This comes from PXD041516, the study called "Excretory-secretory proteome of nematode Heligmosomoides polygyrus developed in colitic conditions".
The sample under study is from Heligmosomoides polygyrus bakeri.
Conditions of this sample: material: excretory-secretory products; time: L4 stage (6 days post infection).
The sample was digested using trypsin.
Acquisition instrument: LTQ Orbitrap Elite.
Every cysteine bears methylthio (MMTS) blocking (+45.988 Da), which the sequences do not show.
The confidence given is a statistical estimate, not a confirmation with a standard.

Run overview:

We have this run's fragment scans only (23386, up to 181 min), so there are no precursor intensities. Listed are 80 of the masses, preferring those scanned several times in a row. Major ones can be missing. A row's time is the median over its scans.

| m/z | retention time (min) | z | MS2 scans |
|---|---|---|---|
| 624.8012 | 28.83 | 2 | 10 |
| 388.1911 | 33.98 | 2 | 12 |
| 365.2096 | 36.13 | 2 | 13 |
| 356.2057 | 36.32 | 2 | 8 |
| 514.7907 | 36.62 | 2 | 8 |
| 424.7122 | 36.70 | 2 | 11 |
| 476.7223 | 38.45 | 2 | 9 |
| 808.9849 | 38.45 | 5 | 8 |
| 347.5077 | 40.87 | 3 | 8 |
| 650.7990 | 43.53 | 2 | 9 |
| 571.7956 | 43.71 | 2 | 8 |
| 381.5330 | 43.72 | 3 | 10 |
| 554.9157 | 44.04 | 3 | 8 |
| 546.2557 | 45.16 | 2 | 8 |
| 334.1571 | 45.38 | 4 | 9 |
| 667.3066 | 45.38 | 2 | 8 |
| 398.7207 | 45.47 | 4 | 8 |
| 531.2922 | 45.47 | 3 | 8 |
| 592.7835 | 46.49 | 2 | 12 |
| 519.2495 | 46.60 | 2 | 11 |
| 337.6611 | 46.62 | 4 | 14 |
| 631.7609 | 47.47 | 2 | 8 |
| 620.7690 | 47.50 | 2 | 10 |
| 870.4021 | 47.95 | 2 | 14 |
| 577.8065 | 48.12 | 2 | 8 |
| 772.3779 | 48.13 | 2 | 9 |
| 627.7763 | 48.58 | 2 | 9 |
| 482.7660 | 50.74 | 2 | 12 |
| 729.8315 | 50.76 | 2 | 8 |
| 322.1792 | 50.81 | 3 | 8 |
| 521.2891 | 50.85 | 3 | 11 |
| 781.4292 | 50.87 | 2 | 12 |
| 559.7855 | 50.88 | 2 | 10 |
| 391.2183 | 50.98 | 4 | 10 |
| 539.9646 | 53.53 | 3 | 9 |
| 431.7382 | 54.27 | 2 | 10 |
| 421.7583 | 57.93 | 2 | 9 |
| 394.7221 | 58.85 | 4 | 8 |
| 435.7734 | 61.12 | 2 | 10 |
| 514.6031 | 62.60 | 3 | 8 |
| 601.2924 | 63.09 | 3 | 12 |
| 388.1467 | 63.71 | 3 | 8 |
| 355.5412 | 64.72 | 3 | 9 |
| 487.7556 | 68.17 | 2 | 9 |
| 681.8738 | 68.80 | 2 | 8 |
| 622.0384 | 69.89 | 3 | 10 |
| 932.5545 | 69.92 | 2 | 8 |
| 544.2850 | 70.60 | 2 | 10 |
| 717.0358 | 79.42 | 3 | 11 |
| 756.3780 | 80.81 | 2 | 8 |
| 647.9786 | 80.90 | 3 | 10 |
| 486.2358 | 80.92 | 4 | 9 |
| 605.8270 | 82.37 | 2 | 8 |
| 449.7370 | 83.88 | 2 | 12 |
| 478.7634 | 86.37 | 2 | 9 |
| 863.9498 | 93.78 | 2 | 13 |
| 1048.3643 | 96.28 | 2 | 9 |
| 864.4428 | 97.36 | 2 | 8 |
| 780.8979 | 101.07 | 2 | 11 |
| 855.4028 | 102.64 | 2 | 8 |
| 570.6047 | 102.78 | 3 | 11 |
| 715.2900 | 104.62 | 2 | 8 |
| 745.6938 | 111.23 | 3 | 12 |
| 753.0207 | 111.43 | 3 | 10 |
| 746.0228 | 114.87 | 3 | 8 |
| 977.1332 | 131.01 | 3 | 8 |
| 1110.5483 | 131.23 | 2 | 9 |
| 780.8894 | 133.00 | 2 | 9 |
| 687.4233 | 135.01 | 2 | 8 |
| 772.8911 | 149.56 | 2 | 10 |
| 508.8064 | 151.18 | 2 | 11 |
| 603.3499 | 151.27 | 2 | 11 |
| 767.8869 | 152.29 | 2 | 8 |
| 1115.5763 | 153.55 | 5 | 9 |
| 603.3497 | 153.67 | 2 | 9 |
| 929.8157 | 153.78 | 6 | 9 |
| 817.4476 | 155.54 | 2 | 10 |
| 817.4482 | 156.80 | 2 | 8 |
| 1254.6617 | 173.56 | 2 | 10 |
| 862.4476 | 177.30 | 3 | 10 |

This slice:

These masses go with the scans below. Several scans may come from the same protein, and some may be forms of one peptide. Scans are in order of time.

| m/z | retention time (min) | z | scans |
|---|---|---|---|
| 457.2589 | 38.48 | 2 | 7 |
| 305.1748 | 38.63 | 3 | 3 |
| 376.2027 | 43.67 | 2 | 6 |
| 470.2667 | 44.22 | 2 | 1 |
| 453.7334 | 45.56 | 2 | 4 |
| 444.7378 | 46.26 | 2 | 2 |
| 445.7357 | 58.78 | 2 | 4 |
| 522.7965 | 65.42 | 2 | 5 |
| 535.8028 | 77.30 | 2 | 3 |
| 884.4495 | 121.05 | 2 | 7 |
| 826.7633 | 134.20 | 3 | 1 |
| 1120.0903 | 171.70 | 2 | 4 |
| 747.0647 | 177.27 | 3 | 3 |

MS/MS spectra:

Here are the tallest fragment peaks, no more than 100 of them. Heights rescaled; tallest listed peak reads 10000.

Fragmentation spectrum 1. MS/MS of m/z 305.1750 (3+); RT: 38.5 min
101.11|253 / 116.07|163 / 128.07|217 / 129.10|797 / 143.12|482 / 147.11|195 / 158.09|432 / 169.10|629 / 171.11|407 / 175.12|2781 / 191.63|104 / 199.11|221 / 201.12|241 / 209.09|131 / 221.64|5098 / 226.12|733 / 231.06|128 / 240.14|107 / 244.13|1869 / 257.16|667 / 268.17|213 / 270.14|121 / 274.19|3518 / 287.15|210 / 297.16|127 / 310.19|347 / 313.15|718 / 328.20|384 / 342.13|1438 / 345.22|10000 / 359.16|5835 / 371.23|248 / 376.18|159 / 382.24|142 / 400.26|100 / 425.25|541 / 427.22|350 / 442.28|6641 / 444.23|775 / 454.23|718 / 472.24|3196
Peak labels: 345.22 y3 | 442.28 y4 | 359.16 b3 | 221.64 y4++ | 274.19 y2 | 472.24 b4 | 175.12 y1 | 244.13 b2 | 342.13 b3-NH3 | 226.12 b2-H2O | 454.23 b4-H2O | 257.16 y2-NH3 | 169.10 internal PA | 425.25 y4-NH3 | 143.12 internal AV-CO | 158.09 y1-NH3 | 171.11 internal AV | 328.20 y3-NH3 | 101.11 a1 | 268.17 internal PAV | 231.06 internal DD
Best match: KDDLPAVR (prob. 0.99)

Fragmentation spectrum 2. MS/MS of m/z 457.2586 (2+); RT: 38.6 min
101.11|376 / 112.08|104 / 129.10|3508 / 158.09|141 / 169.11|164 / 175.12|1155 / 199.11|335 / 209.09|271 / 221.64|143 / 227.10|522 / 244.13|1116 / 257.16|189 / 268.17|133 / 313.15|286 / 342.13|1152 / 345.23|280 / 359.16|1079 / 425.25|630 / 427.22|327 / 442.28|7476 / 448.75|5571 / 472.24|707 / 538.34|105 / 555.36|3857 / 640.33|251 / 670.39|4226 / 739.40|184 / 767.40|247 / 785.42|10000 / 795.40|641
Same neutral mass as scan 1, at another charge and at about the same time. The peaks in common include scan 1's b2, b3, b4, y1, y3, y4 and y4++.
Peak labels: 785.42 y7 | 442.28 y4 | 448.75 precursor-NH3++ | 670.39 y6 | 555.36 y5 | 175.12 y1 | 342.13 b3-NH3 | 244.13 b2 | 359.16 b3 | 472.24 b4 | 425.25 y4-NH3 | 227.10 b2-NH3 | 101.11 a1 | 345.23 y3 | 640.33 b6 | 767.40 y7-H2O | 257.16 y2-NH3 | 739.40 b7 | 221.64 y4++ | 158.09 y1-NH3 | 268.17 internal PAV | 538.34 y5-NH3
Best match: KDDLPAVR (prob. 0.99)

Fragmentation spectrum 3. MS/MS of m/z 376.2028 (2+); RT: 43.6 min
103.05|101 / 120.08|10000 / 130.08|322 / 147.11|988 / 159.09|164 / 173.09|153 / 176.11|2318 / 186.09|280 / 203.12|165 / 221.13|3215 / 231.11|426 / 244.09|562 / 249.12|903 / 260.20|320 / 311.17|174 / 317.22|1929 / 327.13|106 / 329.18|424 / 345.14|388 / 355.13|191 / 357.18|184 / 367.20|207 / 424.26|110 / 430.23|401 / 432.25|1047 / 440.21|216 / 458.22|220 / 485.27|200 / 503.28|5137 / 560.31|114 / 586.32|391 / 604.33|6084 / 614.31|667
Peak labels: 120.08 immonium F | 604.33 y6 | 503.28 y5 | 221.13 a2 | 317.22 y3 | 432.25 y4 | 147.11 y1 | 249.12 b2 | 244.09 internal ADG | 231.11 b2-H2O | 586.32 y6-H2O | 345.14 internal TADG | 130.08 y1-NH3 | 260.20 y2 | 367.20 precursor-H2O++ | 485.27 y5-H2O | 357.18 internal ADGL
Best match: FTADGLK (prob. 0.99)

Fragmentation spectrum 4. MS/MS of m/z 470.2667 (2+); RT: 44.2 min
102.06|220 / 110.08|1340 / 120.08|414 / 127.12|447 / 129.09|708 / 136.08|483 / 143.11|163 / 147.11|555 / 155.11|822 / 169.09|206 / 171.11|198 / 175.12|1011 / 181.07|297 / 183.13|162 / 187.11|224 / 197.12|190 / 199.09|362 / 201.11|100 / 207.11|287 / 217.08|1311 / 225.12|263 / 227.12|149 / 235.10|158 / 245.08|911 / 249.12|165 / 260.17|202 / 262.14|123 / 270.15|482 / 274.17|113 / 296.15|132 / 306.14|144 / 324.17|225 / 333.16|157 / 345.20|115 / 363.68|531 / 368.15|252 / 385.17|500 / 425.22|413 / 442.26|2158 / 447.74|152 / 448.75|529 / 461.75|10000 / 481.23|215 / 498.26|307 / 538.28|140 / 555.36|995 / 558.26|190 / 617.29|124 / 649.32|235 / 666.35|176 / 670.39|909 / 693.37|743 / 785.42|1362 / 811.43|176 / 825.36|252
Relative to scan 1, the neutral mass is about 26.02 Da heavier. Recurring here: that scan's y1. Shifted by that mass: scan 1's b2 to 270.15, b3 to 385.17, b4 to 498.26.
Peak labels: 461.75 precursor-NH3++ | 785.42 y7 | 175.12 y1 | 555.36 y5 | 670.39 y6 | 385.17 b3 | 270.15 b2 | 498.26 b4 | 368.15 b3-NH3 | 649.32 b6-NH3 | 481.23 b4-NH3 | 666.35 b6
Best match: (+26.02)-KDDLPAVR (prob. 0.85); or anything else (prob. 0.15)

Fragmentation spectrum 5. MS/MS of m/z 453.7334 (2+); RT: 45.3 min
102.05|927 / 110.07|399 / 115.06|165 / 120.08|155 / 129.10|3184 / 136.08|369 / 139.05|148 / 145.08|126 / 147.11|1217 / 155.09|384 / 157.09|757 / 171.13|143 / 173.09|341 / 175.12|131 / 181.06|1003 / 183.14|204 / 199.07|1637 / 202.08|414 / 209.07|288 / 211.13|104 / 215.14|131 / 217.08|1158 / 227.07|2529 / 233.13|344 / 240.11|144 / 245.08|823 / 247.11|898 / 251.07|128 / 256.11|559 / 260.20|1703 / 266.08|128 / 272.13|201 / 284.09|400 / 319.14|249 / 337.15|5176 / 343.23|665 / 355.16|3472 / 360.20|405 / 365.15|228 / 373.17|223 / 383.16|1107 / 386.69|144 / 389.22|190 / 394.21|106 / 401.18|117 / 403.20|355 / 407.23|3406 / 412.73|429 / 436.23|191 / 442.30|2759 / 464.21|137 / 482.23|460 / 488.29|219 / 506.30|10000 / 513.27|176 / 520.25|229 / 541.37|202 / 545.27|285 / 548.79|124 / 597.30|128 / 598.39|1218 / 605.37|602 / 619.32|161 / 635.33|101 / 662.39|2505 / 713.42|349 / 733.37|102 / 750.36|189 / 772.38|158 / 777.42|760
Peak labels: 506.30 y4 | 407.23 y3 | 442.30 y4-CH4SO | 227.07 b2-H2O | 662.39 y6 | 260.20 y2 | 598.39 y6-CH4SO | 147.11 y1 | 217.08 a2 | 383.16 b4-H2O | 102.05 a1 | 247.11 internal VM(+15.99) | 245.08 b2 | 777.42 y7 | 343.23 y3-CH4SO | 605.37 y5 | 482.23 b5-H2O | 360.20 internal VM(+15.99)L | 284.09 b3-H2O | 403.20 internal GVVM(+15.99) | 713.42 y7-CH4SO | 488.29 y4-H2O | 541.37 y5-CH4SO | 389.22 y7++
Best match: EDGVVM(+15.99)LK (prob. 0.99)

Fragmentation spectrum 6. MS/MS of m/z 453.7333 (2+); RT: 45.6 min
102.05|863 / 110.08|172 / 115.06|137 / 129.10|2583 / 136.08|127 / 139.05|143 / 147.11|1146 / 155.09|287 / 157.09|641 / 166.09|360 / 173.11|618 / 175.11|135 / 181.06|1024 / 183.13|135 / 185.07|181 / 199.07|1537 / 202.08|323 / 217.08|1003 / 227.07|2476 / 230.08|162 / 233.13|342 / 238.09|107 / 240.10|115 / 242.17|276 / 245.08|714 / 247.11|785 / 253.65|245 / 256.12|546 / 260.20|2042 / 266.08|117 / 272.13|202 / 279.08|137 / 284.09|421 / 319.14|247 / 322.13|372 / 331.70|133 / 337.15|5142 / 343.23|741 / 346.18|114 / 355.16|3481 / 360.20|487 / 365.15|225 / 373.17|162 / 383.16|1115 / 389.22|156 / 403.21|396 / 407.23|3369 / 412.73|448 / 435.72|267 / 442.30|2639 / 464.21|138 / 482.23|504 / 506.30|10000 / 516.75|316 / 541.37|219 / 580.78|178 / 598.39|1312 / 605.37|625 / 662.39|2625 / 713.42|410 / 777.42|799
The same precursor as scan 5 and at about the same time. Shared peaks include that scan's y1, y2, y3, y4, y5, y6, y7 and y7++.
Peak labels: 506.30 y4 | 407.23 y3 | 442.30 y4-CH4SO | 662.39 y6 | 227.07 b2-H2O | 260.20 y2 | 598.39 y6-CH4SO | 147.11 y1 | 383.16 b4-H2O | 217.08 a2 | 102.05 a1 | 777.42 y7 | 247.11 internal VM(+15.99) | 343.23 y3-CH4SO | 245.08 b2 | 605.37 y5 | 482.23 b5-H2O | 360.20 internal VM(+15.99)L | 284.09 b3-H2O | 713.42 y7-CH4SO | 253.65 y4++ | 541.37 y5-CH4SO | 389.22 y7++ | 331.70 y6++ | 346.18 internal VVM(+15.99)
Best match: EDGVVM(+15.99)LK (prob. 0.99)

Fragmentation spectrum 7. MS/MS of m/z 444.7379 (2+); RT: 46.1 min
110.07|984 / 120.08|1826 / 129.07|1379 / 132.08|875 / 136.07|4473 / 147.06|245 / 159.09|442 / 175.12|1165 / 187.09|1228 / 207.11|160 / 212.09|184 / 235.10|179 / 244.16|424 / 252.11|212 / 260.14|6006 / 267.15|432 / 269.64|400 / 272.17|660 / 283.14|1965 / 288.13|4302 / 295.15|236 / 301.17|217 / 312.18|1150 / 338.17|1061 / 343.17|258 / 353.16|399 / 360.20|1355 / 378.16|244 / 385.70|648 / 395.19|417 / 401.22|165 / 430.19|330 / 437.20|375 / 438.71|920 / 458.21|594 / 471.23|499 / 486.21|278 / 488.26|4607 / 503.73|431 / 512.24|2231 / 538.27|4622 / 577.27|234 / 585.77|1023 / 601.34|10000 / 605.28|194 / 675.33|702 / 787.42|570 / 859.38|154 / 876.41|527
Peak labels: 601.34 y5 | 260.14 a2 | 488.26 y4 | 288.13 b2 | 360.20 y3 | 175.12 y1 | 385.70 y6-NH3++ | 787.42 y6 | 471.23 y4-NH3 | 159.09 immonium W | 343.17 y3-NH3 | 301.17 y5++ | 401.22 b3
Best match: TWIQANR (prob. 0.99)

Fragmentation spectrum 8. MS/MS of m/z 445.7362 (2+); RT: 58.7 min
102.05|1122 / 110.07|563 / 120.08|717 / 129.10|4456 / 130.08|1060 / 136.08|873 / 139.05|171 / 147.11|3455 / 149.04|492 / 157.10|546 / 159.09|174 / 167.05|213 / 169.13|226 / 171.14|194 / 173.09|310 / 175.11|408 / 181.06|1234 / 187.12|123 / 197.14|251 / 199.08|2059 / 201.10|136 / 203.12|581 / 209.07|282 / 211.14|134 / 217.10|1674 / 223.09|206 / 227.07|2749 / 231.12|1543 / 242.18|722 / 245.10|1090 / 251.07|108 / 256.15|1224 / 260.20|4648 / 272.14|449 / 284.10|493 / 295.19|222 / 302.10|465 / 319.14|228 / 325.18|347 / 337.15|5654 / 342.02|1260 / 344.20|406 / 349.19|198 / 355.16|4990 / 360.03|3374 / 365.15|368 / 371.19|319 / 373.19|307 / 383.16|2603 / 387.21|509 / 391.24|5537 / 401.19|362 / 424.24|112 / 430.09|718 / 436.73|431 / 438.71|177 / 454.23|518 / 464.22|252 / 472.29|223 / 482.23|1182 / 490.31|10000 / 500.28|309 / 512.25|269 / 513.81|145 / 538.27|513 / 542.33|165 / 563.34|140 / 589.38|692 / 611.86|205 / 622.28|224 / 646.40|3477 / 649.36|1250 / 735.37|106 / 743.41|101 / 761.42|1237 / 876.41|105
Compared with scan 6, this peptide measures about 15.99 Da lighter. Recurring here: that scan's y1 and y2. Moved by the same mass: scan 6's y3 to 391.24, y4 to 490.31, y5 to 589.38, y6 to 646.40, y7 to 761.42.
Peak labels: 490.31 y4 | 391.24 y3 | 260.20 y2 | 646.40 y6 | 147.11 y1 | 227.07 b2-H2O | 383.16 b4-H2O | 231.12 internal VM | 761.42 y7 | 482.23 b5-H2O | 102.05 a1 | 589.38 y5 | 157.10 internal GV | 387.21 internal GVVM | 302.10 b3 | 436.73 precursor-H2O++ | 344.20 internal VML | 371.19 internal DGVV | 472.29 y4-H2O | 295.19 y5++ | 743.41 y7-H2O
Best match: EDGVVMLK (prob. 0.99)

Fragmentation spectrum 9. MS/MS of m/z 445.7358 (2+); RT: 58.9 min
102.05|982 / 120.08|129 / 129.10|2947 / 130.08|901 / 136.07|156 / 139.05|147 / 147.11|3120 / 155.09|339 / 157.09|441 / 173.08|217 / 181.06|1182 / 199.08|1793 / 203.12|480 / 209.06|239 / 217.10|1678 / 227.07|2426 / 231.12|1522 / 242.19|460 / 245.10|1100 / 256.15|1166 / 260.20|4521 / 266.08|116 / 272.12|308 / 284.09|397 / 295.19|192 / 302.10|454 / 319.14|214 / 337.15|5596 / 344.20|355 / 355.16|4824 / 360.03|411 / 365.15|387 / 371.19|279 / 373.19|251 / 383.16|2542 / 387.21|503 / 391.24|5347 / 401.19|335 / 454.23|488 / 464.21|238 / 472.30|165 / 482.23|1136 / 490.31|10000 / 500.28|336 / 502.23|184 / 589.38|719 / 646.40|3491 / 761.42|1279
The same precursor as scan 8 and at about the same time. The peaks in common include scan 8's y1, y2, y3, y4, y5, y5++, y6 and y7.
Peak labels: 490.31 y4 | 391.24 y3 | 260.20 y2 | 646.40 y6 | 147.11 y1 | 129.10 y1-H2O | 383.16 b4-H2O | 227.07 b2-H2O | 231.12 internal VM | 761.42 y7 | 482.23 b5-H2O | 102.05 a1 | 130.08 y1-NH3 | 589.38 y5 | 387.21 internal GVVM | 203.12 internal VM-CO | 242.19 y2-H2O | 302.10 b3 | 284.09 b3-H2O | 344.20 internal VML | 272.12 internal DGV | 371.19 internal DGVV | 295.19 y5++ | 472.30 y4-H2O
Best match: EDGVVMLK (prob. 0.99)

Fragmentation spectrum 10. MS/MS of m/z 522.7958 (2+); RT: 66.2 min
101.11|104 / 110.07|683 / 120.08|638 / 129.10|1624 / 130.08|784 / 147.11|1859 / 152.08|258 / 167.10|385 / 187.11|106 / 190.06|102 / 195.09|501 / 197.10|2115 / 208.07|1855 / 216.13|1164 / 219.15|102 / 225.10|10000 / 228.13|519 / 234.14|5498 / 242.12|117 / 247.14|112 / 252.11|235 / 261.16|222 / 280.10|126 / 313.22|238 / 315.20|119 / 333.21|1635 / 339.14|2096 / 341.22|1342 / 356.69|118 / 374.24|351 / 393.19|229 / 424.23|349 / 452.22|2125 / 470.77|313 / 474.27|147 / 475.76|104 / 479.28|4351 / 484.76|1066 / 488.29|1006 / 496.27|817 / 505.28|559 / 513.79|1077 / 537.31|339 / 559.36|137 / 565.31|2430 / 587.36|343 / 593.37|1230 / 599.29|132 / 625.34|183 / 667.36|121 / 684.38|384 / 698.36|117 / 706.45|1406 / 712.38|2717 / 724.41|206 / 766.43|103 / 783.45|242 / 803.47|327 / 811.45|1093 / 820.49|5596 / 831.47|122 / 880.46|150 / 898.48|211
Peak labels: 225.10 b2 | 820.49 y7 | 234.14 y2 | 479.28 y8++ | 712.38 b6 | 565.31 b5 | 452.22 b4 | 197.10 a2 | 339.14 b3 | 147.11 y1 | 333.21 y3 | 129.10 y1-H2O | 706.45 y6 | 341.22 internal NLL | 593.37 y5 | 216.13 y2-H2O | 811.45 b7 | 513.79 precursor-H2O++ | 488.29 internal NLLF | 130.08 y1-NH3 | 110.07 immonium H | 120.08 immonium F | 228.13 internal NL | 684.38 a6 | 374.24 internal LLF | 424.23 a4 | 537.31 a5 | 803.47 y7-NH3 | 470.77 y8-NH3++ | 783.45 a7 | 252.11 internal HN | 261.16 internal LF | 898.48 b8 | 880.46 b8-H2O | 356.69 b6++ | 247.14 internal FV | 187.11 internal VS | 101.11 immonium K | 219.15 internal FV-CO
Best match: SHNLLFVSK (prob. 0.99)

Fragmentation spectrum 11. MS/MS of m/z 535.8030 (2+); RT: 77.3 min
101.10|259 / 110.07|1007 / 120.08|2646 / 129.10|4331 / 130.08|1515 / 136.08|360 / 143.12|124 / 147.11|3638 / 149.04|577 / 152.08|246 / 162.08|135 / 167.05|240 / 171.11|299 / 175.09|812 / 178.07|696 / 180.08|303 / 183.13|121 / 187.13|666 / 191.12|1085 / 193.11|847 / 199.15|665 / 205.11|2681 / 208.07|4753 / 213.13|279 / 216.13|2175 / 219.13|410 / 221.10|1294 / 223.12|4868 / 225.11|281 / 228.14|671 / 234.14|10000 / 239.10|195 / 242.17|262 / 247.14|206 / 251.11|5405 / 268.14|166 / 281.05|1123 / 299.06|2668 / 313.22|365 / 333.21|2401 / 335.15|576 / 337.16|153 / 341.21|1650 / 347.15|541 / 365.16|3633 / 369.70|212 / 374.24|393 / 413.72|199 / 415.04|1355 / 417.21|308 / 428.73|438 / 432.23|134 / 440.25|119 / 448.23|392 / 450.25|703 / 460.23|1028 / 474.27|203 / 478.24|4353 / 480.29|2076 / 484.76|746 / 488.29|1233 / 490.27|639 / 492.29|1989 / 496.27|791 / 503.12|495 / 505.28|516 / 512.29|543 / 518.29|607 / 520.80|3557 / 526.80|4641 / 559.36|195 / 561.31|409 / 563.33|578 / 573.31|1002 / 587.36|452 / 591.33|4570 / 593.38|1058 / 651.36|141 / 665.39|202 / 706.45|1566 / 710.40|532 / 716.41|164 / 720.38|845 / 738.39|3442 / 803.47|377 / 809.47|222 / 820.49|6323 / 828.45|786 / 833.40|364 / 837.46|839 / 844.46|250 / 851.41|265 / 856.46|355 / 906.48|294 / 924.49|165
Peak labels: 234.14 y2 | 820.49 y7 | 251.11 b2 | 223.12 a2 | 526.80 precursor-H2O++ | 591.33 b5 | 478.24 b4 | 129.10 y1-H2O | 147.11 y1 | 365.16 b3 | 738.39 b6 | 120.08 immonium F | 333.21 y3 | 216.13 y2-H2O | 480.29 y4 | 706.45 y6 | 130.08 y1-NH3 | 488.29 internal NLLF | 460.23 b4-H2O | 110.07 immonium H | 573.31 b5-H2O | 720.38 b6-H2O | 837.46 b7 | 450.25 a4 | 228.14 internal NL | 563.33 a5 | 347.15 b3-H2O | 710.40 a6 | 803.47 y7-NH3 | 906.48 b8-H2O | 809.47 a7 | 369.70 b6++ | 247.14 internal FV | 924.49 b8 | 337.16 a3
Best match: (+26.02)-SHNLLFVSK (prob. 0.45); or anything else (prob. 0.55)

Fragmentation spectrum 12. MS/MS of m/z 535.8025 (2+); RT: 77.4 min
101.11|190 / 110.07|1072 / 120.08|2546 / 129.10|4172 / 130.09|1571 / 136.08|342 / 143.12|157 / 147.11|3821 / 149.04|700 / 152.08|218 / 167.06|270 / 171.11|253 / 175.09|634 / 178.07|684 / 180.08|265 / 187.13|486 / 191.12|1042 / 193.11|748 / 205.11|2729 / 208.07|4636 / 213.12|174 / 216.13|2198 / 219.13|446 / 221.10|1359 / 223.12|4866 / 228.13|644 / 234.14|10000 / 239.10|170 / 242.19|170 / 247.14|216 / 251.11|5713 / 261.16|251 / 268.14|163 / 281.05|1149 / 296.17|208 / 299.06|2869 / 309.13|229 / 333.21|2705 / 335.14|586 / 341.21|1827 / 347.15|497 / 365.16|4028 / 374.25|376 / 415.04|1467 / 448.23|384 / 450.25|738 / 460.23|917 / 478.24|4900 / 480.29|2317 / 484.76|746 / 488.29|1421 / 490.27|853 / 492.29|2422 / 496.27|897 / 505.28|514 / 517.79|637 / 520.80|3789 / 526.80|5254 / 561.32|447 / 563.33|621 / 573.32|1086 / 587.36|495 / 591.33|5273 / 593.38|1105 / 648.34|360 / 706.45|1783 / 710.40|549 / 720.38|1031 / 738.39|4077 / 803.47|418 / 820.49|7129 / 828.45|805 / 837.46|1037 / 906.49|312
Compared with scan 10, the neutral mass is about 26.01 Da heavier. Recurring here: that scan's y1, y2, y3, y6 and y7. Shifted by that mass: scan 10's b2 to 251.11, b3 to 365.16, b4 to 478.24, b5 to 591.33, b6 to 738.39.
Peak labels: 234.14 y2 | 820.49 y7 | 251.11 b2 | 591.33 b5 | 526.80 precursor-H2O++ | 478.24 b4 | 223.12 a2 | 129.10 y1-H2O | 738.39 b6 | 365.16 b3 | 147.11 y1 | 333.21 y3 | 120.08 immonium F | 480.29 y4 | 216.13 y2-H2O | 706.45 y6 | 130.09 y1-NH3 | 488.29 internal NLLF | 573.32 b5-H2O | 110.07 immonium H | 837.46 b7 | 720.38 b6-H2O | 460.23 b4-H2O | 450.25 a4 | 228.13 internal NL | 563.33 a5 | 710.40 a6 | 347.15 b3-H2O | 803.47 y7-NH3 | 374.25 internal LLF | 906.49 b8-H2O | 261.16 internal LF | 247.14 internal FV | 296.17 b5++ | 101.11 immonium K
Best match: (+26.02)-SHNLLFVSK (prob. 0.65); or anything else (prob. 0.35)

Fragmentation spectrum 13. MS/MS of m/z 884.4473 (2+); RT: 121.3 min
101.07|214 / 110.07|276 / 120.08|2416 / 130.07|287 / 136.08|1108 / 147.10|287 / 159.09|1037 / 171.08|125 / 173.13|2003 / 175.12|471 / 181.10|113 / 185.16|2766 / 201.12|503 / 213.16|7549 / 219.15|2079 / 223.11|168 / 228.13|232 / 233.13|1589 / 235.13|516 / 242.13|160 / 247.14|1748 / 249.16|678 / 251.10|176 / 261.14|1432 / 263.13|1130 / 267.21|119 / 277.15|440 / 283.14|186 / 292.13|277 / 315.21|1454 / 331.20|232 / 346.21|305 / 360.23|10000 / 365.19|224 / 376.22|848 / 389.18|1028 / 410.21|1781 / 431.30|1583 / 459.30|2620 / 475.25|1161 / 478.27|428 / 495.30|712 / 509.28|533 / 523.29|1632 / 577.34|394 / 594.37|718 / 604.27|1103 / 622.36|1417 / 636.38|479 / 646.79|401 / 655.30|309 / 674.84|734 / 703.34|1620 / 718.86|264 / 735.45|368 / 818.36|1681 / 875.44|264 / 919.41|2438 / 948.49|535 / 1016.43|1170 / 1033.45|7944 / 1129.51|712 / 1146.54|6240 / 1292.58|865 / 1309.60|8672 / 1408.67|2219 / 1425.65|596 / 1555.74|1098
Peak labels: 360.23 b3 | 1309.60 y11 | 1033.45 y9 | 213.16 b2 | 1146.54 y10 | 185.16 a2 | 459.30 b4 | 919.41 y8 | 120.08 immonium F | 1408.67 y12 | 219.15 internal FV-CO | 410.21 internal FVY | 247.14 internal FV | 818.36 y7 | 523.29 internal LFVY | 703.34 y6 | 431.30 a4 | 622.36 b5 | 1016.43 y9-NH3 | 136.08 immonium Y | 604.27 y5 | 1555.74 y13 | 1292.58 y11-NH3 | 376.22 internal VYI | 594.37 a5 | 1129.51 y10-NH3 | 249.16 internal YI-CO | 175.12 y1 | 277.15 internal YI | 646.79 y11-NH3++ | 735.45 b6 | 655.30 y11++ | 875.44 precursor-H2O++ | 228.13 internal IN
Best match: VLFVYINTDVEDNAR (prob. 0.99)

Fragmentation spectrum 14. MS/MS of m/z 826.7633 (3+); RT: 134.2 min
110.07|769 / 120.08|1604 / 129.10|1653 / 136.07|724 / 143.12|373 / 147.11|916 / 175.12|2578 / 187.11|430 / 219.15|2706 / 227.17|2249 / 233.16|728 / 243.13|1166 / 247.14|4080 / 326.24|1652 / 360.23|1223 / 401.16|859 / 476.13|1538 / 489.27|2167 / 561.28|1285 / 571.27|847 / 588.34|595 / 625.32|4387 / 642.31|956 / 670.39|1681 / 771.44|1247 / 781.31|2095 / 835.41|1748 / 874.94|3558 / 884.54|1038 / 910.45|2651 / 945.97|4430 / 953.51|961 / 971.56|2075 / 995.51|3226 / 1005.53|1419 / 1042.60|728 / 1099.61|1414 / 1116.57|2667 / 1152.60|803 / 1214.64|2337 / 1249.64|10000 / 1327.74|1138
Peak labels: 1249.64 y12 | 945.97 y19++ | 625.32 y12++ | 247.14 b2 | 874.94 y17++ | 995.51 y20++ | 219.15 a2 | 1116.57 y22++ | 910.45 y18++ | 489.27 b4 | 835.41 y8 | 129.10 y1-H2O | 120.08 immonium F | 1005.53 y10 | 360.23 b3 | 243.13 internal LE | 147.11 y1 | 401.16 internal GIDD | 1152.60 y11 | 588.34 b5
Best match: VFLEVAAGIDDVPFGISSEDAAKK (prob. 0.90)

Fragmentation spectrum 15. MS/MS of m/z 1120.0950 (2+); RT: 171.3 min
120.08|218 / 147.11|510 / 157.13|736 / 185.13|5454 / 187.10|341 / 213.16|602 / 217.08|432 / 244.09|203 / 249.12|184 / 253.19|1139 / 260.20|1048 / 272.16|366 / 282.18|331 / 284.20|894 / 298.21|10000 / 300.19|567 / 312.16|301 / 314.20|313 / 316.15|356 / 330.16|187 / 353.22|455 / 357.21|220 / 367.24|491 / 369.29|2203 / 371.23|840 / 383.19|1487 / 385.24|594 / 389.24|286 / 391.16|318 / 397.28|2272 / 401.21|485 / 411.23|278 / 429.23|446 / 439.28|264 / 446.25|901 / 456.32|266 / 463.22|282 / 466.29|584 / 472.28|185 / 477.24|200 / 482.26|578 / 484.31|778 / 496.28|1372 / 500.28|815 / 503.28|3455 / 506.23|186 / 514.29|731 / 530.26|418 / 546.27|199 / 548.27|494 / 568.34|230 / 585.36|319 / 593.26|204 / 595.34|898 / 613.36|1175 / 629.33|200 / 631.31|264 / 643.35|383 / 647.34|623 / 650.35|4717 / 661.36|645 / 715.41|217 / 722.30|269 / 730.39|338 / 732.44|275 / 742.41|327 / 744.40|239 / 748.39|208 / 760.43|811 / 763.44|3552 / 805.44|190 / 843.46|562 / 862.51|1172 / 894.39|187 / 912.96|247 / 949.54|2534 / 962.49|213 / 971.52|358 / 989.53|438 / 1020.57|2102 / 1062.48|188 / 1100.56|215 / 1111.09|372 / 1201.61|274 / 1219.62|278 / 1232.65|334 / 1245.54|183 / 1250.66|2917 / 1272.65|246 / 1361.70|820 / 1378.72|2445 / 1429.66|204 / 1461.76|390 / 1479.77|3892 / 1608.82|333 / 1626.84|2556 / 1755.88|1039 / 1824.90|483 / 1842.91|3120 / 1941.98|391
Peak labels: 298.21 b3 | 650.35 y6 | 1479.77 y14 | 763.44 y7 | 503.28 y5 | 1842.91 y17 | 1250.66 y12 | 1626.84 y15 | 949.54 y9 | 1378.72 y13 | 397.28 b4 | 369.29 a4 | 1020.57 y10 | 613.36 b6 | 862.51 y8 | 260.20 y2 | 1755.88 y16 | 595.34 b6-H2O | 284.20 internal ALV | 371.23 y3-H2O | 1361.70 y13-NH3 | 760.43 b7 | 484.31 b5 | 157.13 a2 | 213.16 internal LV | 300.19 internal LVS | 843.46 b8-H2O | 147.11 y1 | 1824.90 y17-H2O | 989.53 b9 | 217.08 internal SE | 1941.98 y18 | 1461.76 y14-H2O | 1111.09 precursor-H2O++ | 971.52 b9-H2O | 316.15 internal VSE | 1232.65 y12-H2O | 1608.82 y15-H2O | 282.18 internal LVS-H2O | 742.41 b7-H2O | 585.36 a6 | 391.16 internal FGGE | 389.24 y3 | 463.22 internal VSEF | 1219.62 b11 | 1201.61 b11-H2O | 456.32 a5 | 912.96 y17-H2O++ | 1272.65 b12-H2O | 120.08 immonium F | 1100.56 b10-H2O | 962.49 y18-H2O++ | 244.09 internal GGE | 506.23 internal EFTQ | 249.12 internal FT
Best match: LALVSEFTQETASVIFGGEIK (prob. 0.99)

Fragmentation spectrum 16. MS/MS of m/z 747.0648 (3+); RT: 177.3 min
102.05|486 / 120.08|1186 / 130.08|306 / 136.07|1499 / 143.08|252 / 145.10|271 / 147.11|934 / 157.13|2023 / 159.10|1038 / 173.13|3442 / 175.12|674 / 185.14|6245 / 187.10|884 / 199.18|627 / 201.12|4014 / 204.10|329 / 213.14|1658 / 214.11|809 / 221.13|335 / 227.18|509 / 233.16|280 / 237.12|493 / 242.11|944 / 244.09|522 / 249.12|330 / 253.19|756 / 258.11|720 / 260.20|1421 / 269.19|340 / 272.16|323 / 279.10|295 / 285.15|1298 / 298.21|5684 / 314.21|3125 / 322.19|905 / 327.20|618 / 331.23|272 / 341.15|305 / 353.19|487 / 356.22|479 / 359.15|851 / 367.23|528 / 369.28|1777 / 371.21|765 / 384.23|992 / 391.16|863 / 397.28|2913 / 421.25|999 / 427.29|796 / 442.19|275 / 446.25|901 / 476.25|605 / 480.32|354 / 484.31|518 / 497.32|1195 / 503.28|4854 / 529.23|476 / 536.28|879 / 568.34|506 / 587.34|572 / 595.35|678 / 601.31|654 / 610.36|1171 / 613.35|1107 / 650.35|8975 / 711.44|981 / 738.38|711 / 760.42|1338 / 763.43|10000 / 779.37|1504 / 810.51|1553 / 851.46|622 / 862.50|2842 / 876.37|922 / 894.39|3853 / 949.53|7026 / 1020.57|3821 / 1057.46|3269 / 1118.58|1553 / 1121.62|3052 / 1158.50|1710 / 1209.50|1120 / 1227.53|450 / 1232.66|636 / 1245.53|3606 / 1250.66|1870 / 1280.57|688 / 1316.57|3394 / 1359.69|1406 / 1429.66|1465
The same neutral mass as scan 15, at another charge, but 6 min later. Shared peaks include scan 15's y2, y5, y6, y7, y8, y9, y10 and y12.
Peak labels: 763.43 y7 | 650.35 y6 | 949.53 y9 | 298.21 b3 | 503.28 y5 | 1020.57 y10 | 1121.62 y11 | 397.28 b4 | 862.50 y8 | 157.13 a2 | 1250.66 y12 | 369.28 a4 | 1118.58 b10 | 260.20 y2 | 760.42 b7 | 120.08 immonium F | 613.35 b6 | 147.11 y1 | 391.16 internal FGGE | 359.15 internal TQE | 258.11 internal QE | 595.35 b6-H2O | 1232.66 y12-H2O | 244.09 internal GGE | 484.31 b5 | 102.05 immonium E | 221.13 internal FT-CO | 249.12 internal FT | 341.15 internal TQE-H2O
Best match: LALVSEFTQETASVIFGGEIK (prob. 0.99)

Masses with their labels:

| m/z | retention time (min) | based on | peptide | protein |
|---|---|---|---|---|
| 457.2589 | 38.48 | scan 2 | KDDLPAVR | protein disulfide-isomerase (A0A183FHF8) |
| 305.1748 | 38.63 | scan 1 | KDDLPAVR | protein disulfide-isomerase (A0A183FHF8) |
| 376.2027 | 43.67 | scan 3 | FTADGLK | protein disulfide-isomerase (A0A183FHF8) |
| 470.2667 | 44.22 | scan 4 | (+26.02)-KDDLPAVR | protein disulfide-isomerase (A0A183FHF8) |
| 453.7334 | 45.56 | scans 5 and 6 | EDGVVM(+15.99)LK | protein disulfide-isomerase (A0A183FHF8) |
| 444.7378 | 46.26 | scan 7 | TWIQANR | protein disulfide-isomerase (A0A183FHF8) |
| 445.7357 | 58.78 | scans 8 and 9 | EDGVVMLK | protein disulfide-isomerase (A0A183FHF8) |
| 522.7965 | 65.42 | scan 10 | SHNLLFVSK | protein disulfide-isomerase (A0A183FHF8) |
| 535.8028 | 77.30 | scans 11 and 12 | (+26.02)-SHNLLFVSK (uncertain) | protein disulfide-isomerase (A0A183FHF8), if the peptide is right |
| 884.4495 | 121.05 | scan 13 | VLFVYINTDVEDNAR | protein disulfide-isomerase (A0A183FHF8) |
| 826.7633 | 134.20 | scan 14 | VFLEVAAGIDDVPFGISSEDAAKK | protein disulfide-isomerase (A0A183FHF8) |
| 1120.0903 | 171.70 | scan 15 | LALVSEFTQETASVIFGGEIK | protein disulfide-isomerase (A0A183FHF8) |
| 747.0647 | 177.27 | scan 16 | LALVSEFTQETASVIFGGEIK | protein disulfide-isomerase (A0A183FHF8) |

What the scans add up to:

- Scans 1, 2, 3, 4, 5, 6, 7, 8, 9, 10, 13, 14, 15 and 16: 8 peptides of protein disulfide-isomerase (HPBE_LOCUS6202, A0A183FHF8). These scans cover residues 207-230, 236-243, 256-299, 322-336 and 345-352 of its 533 residues. Scans 11 and 12 may belong here too.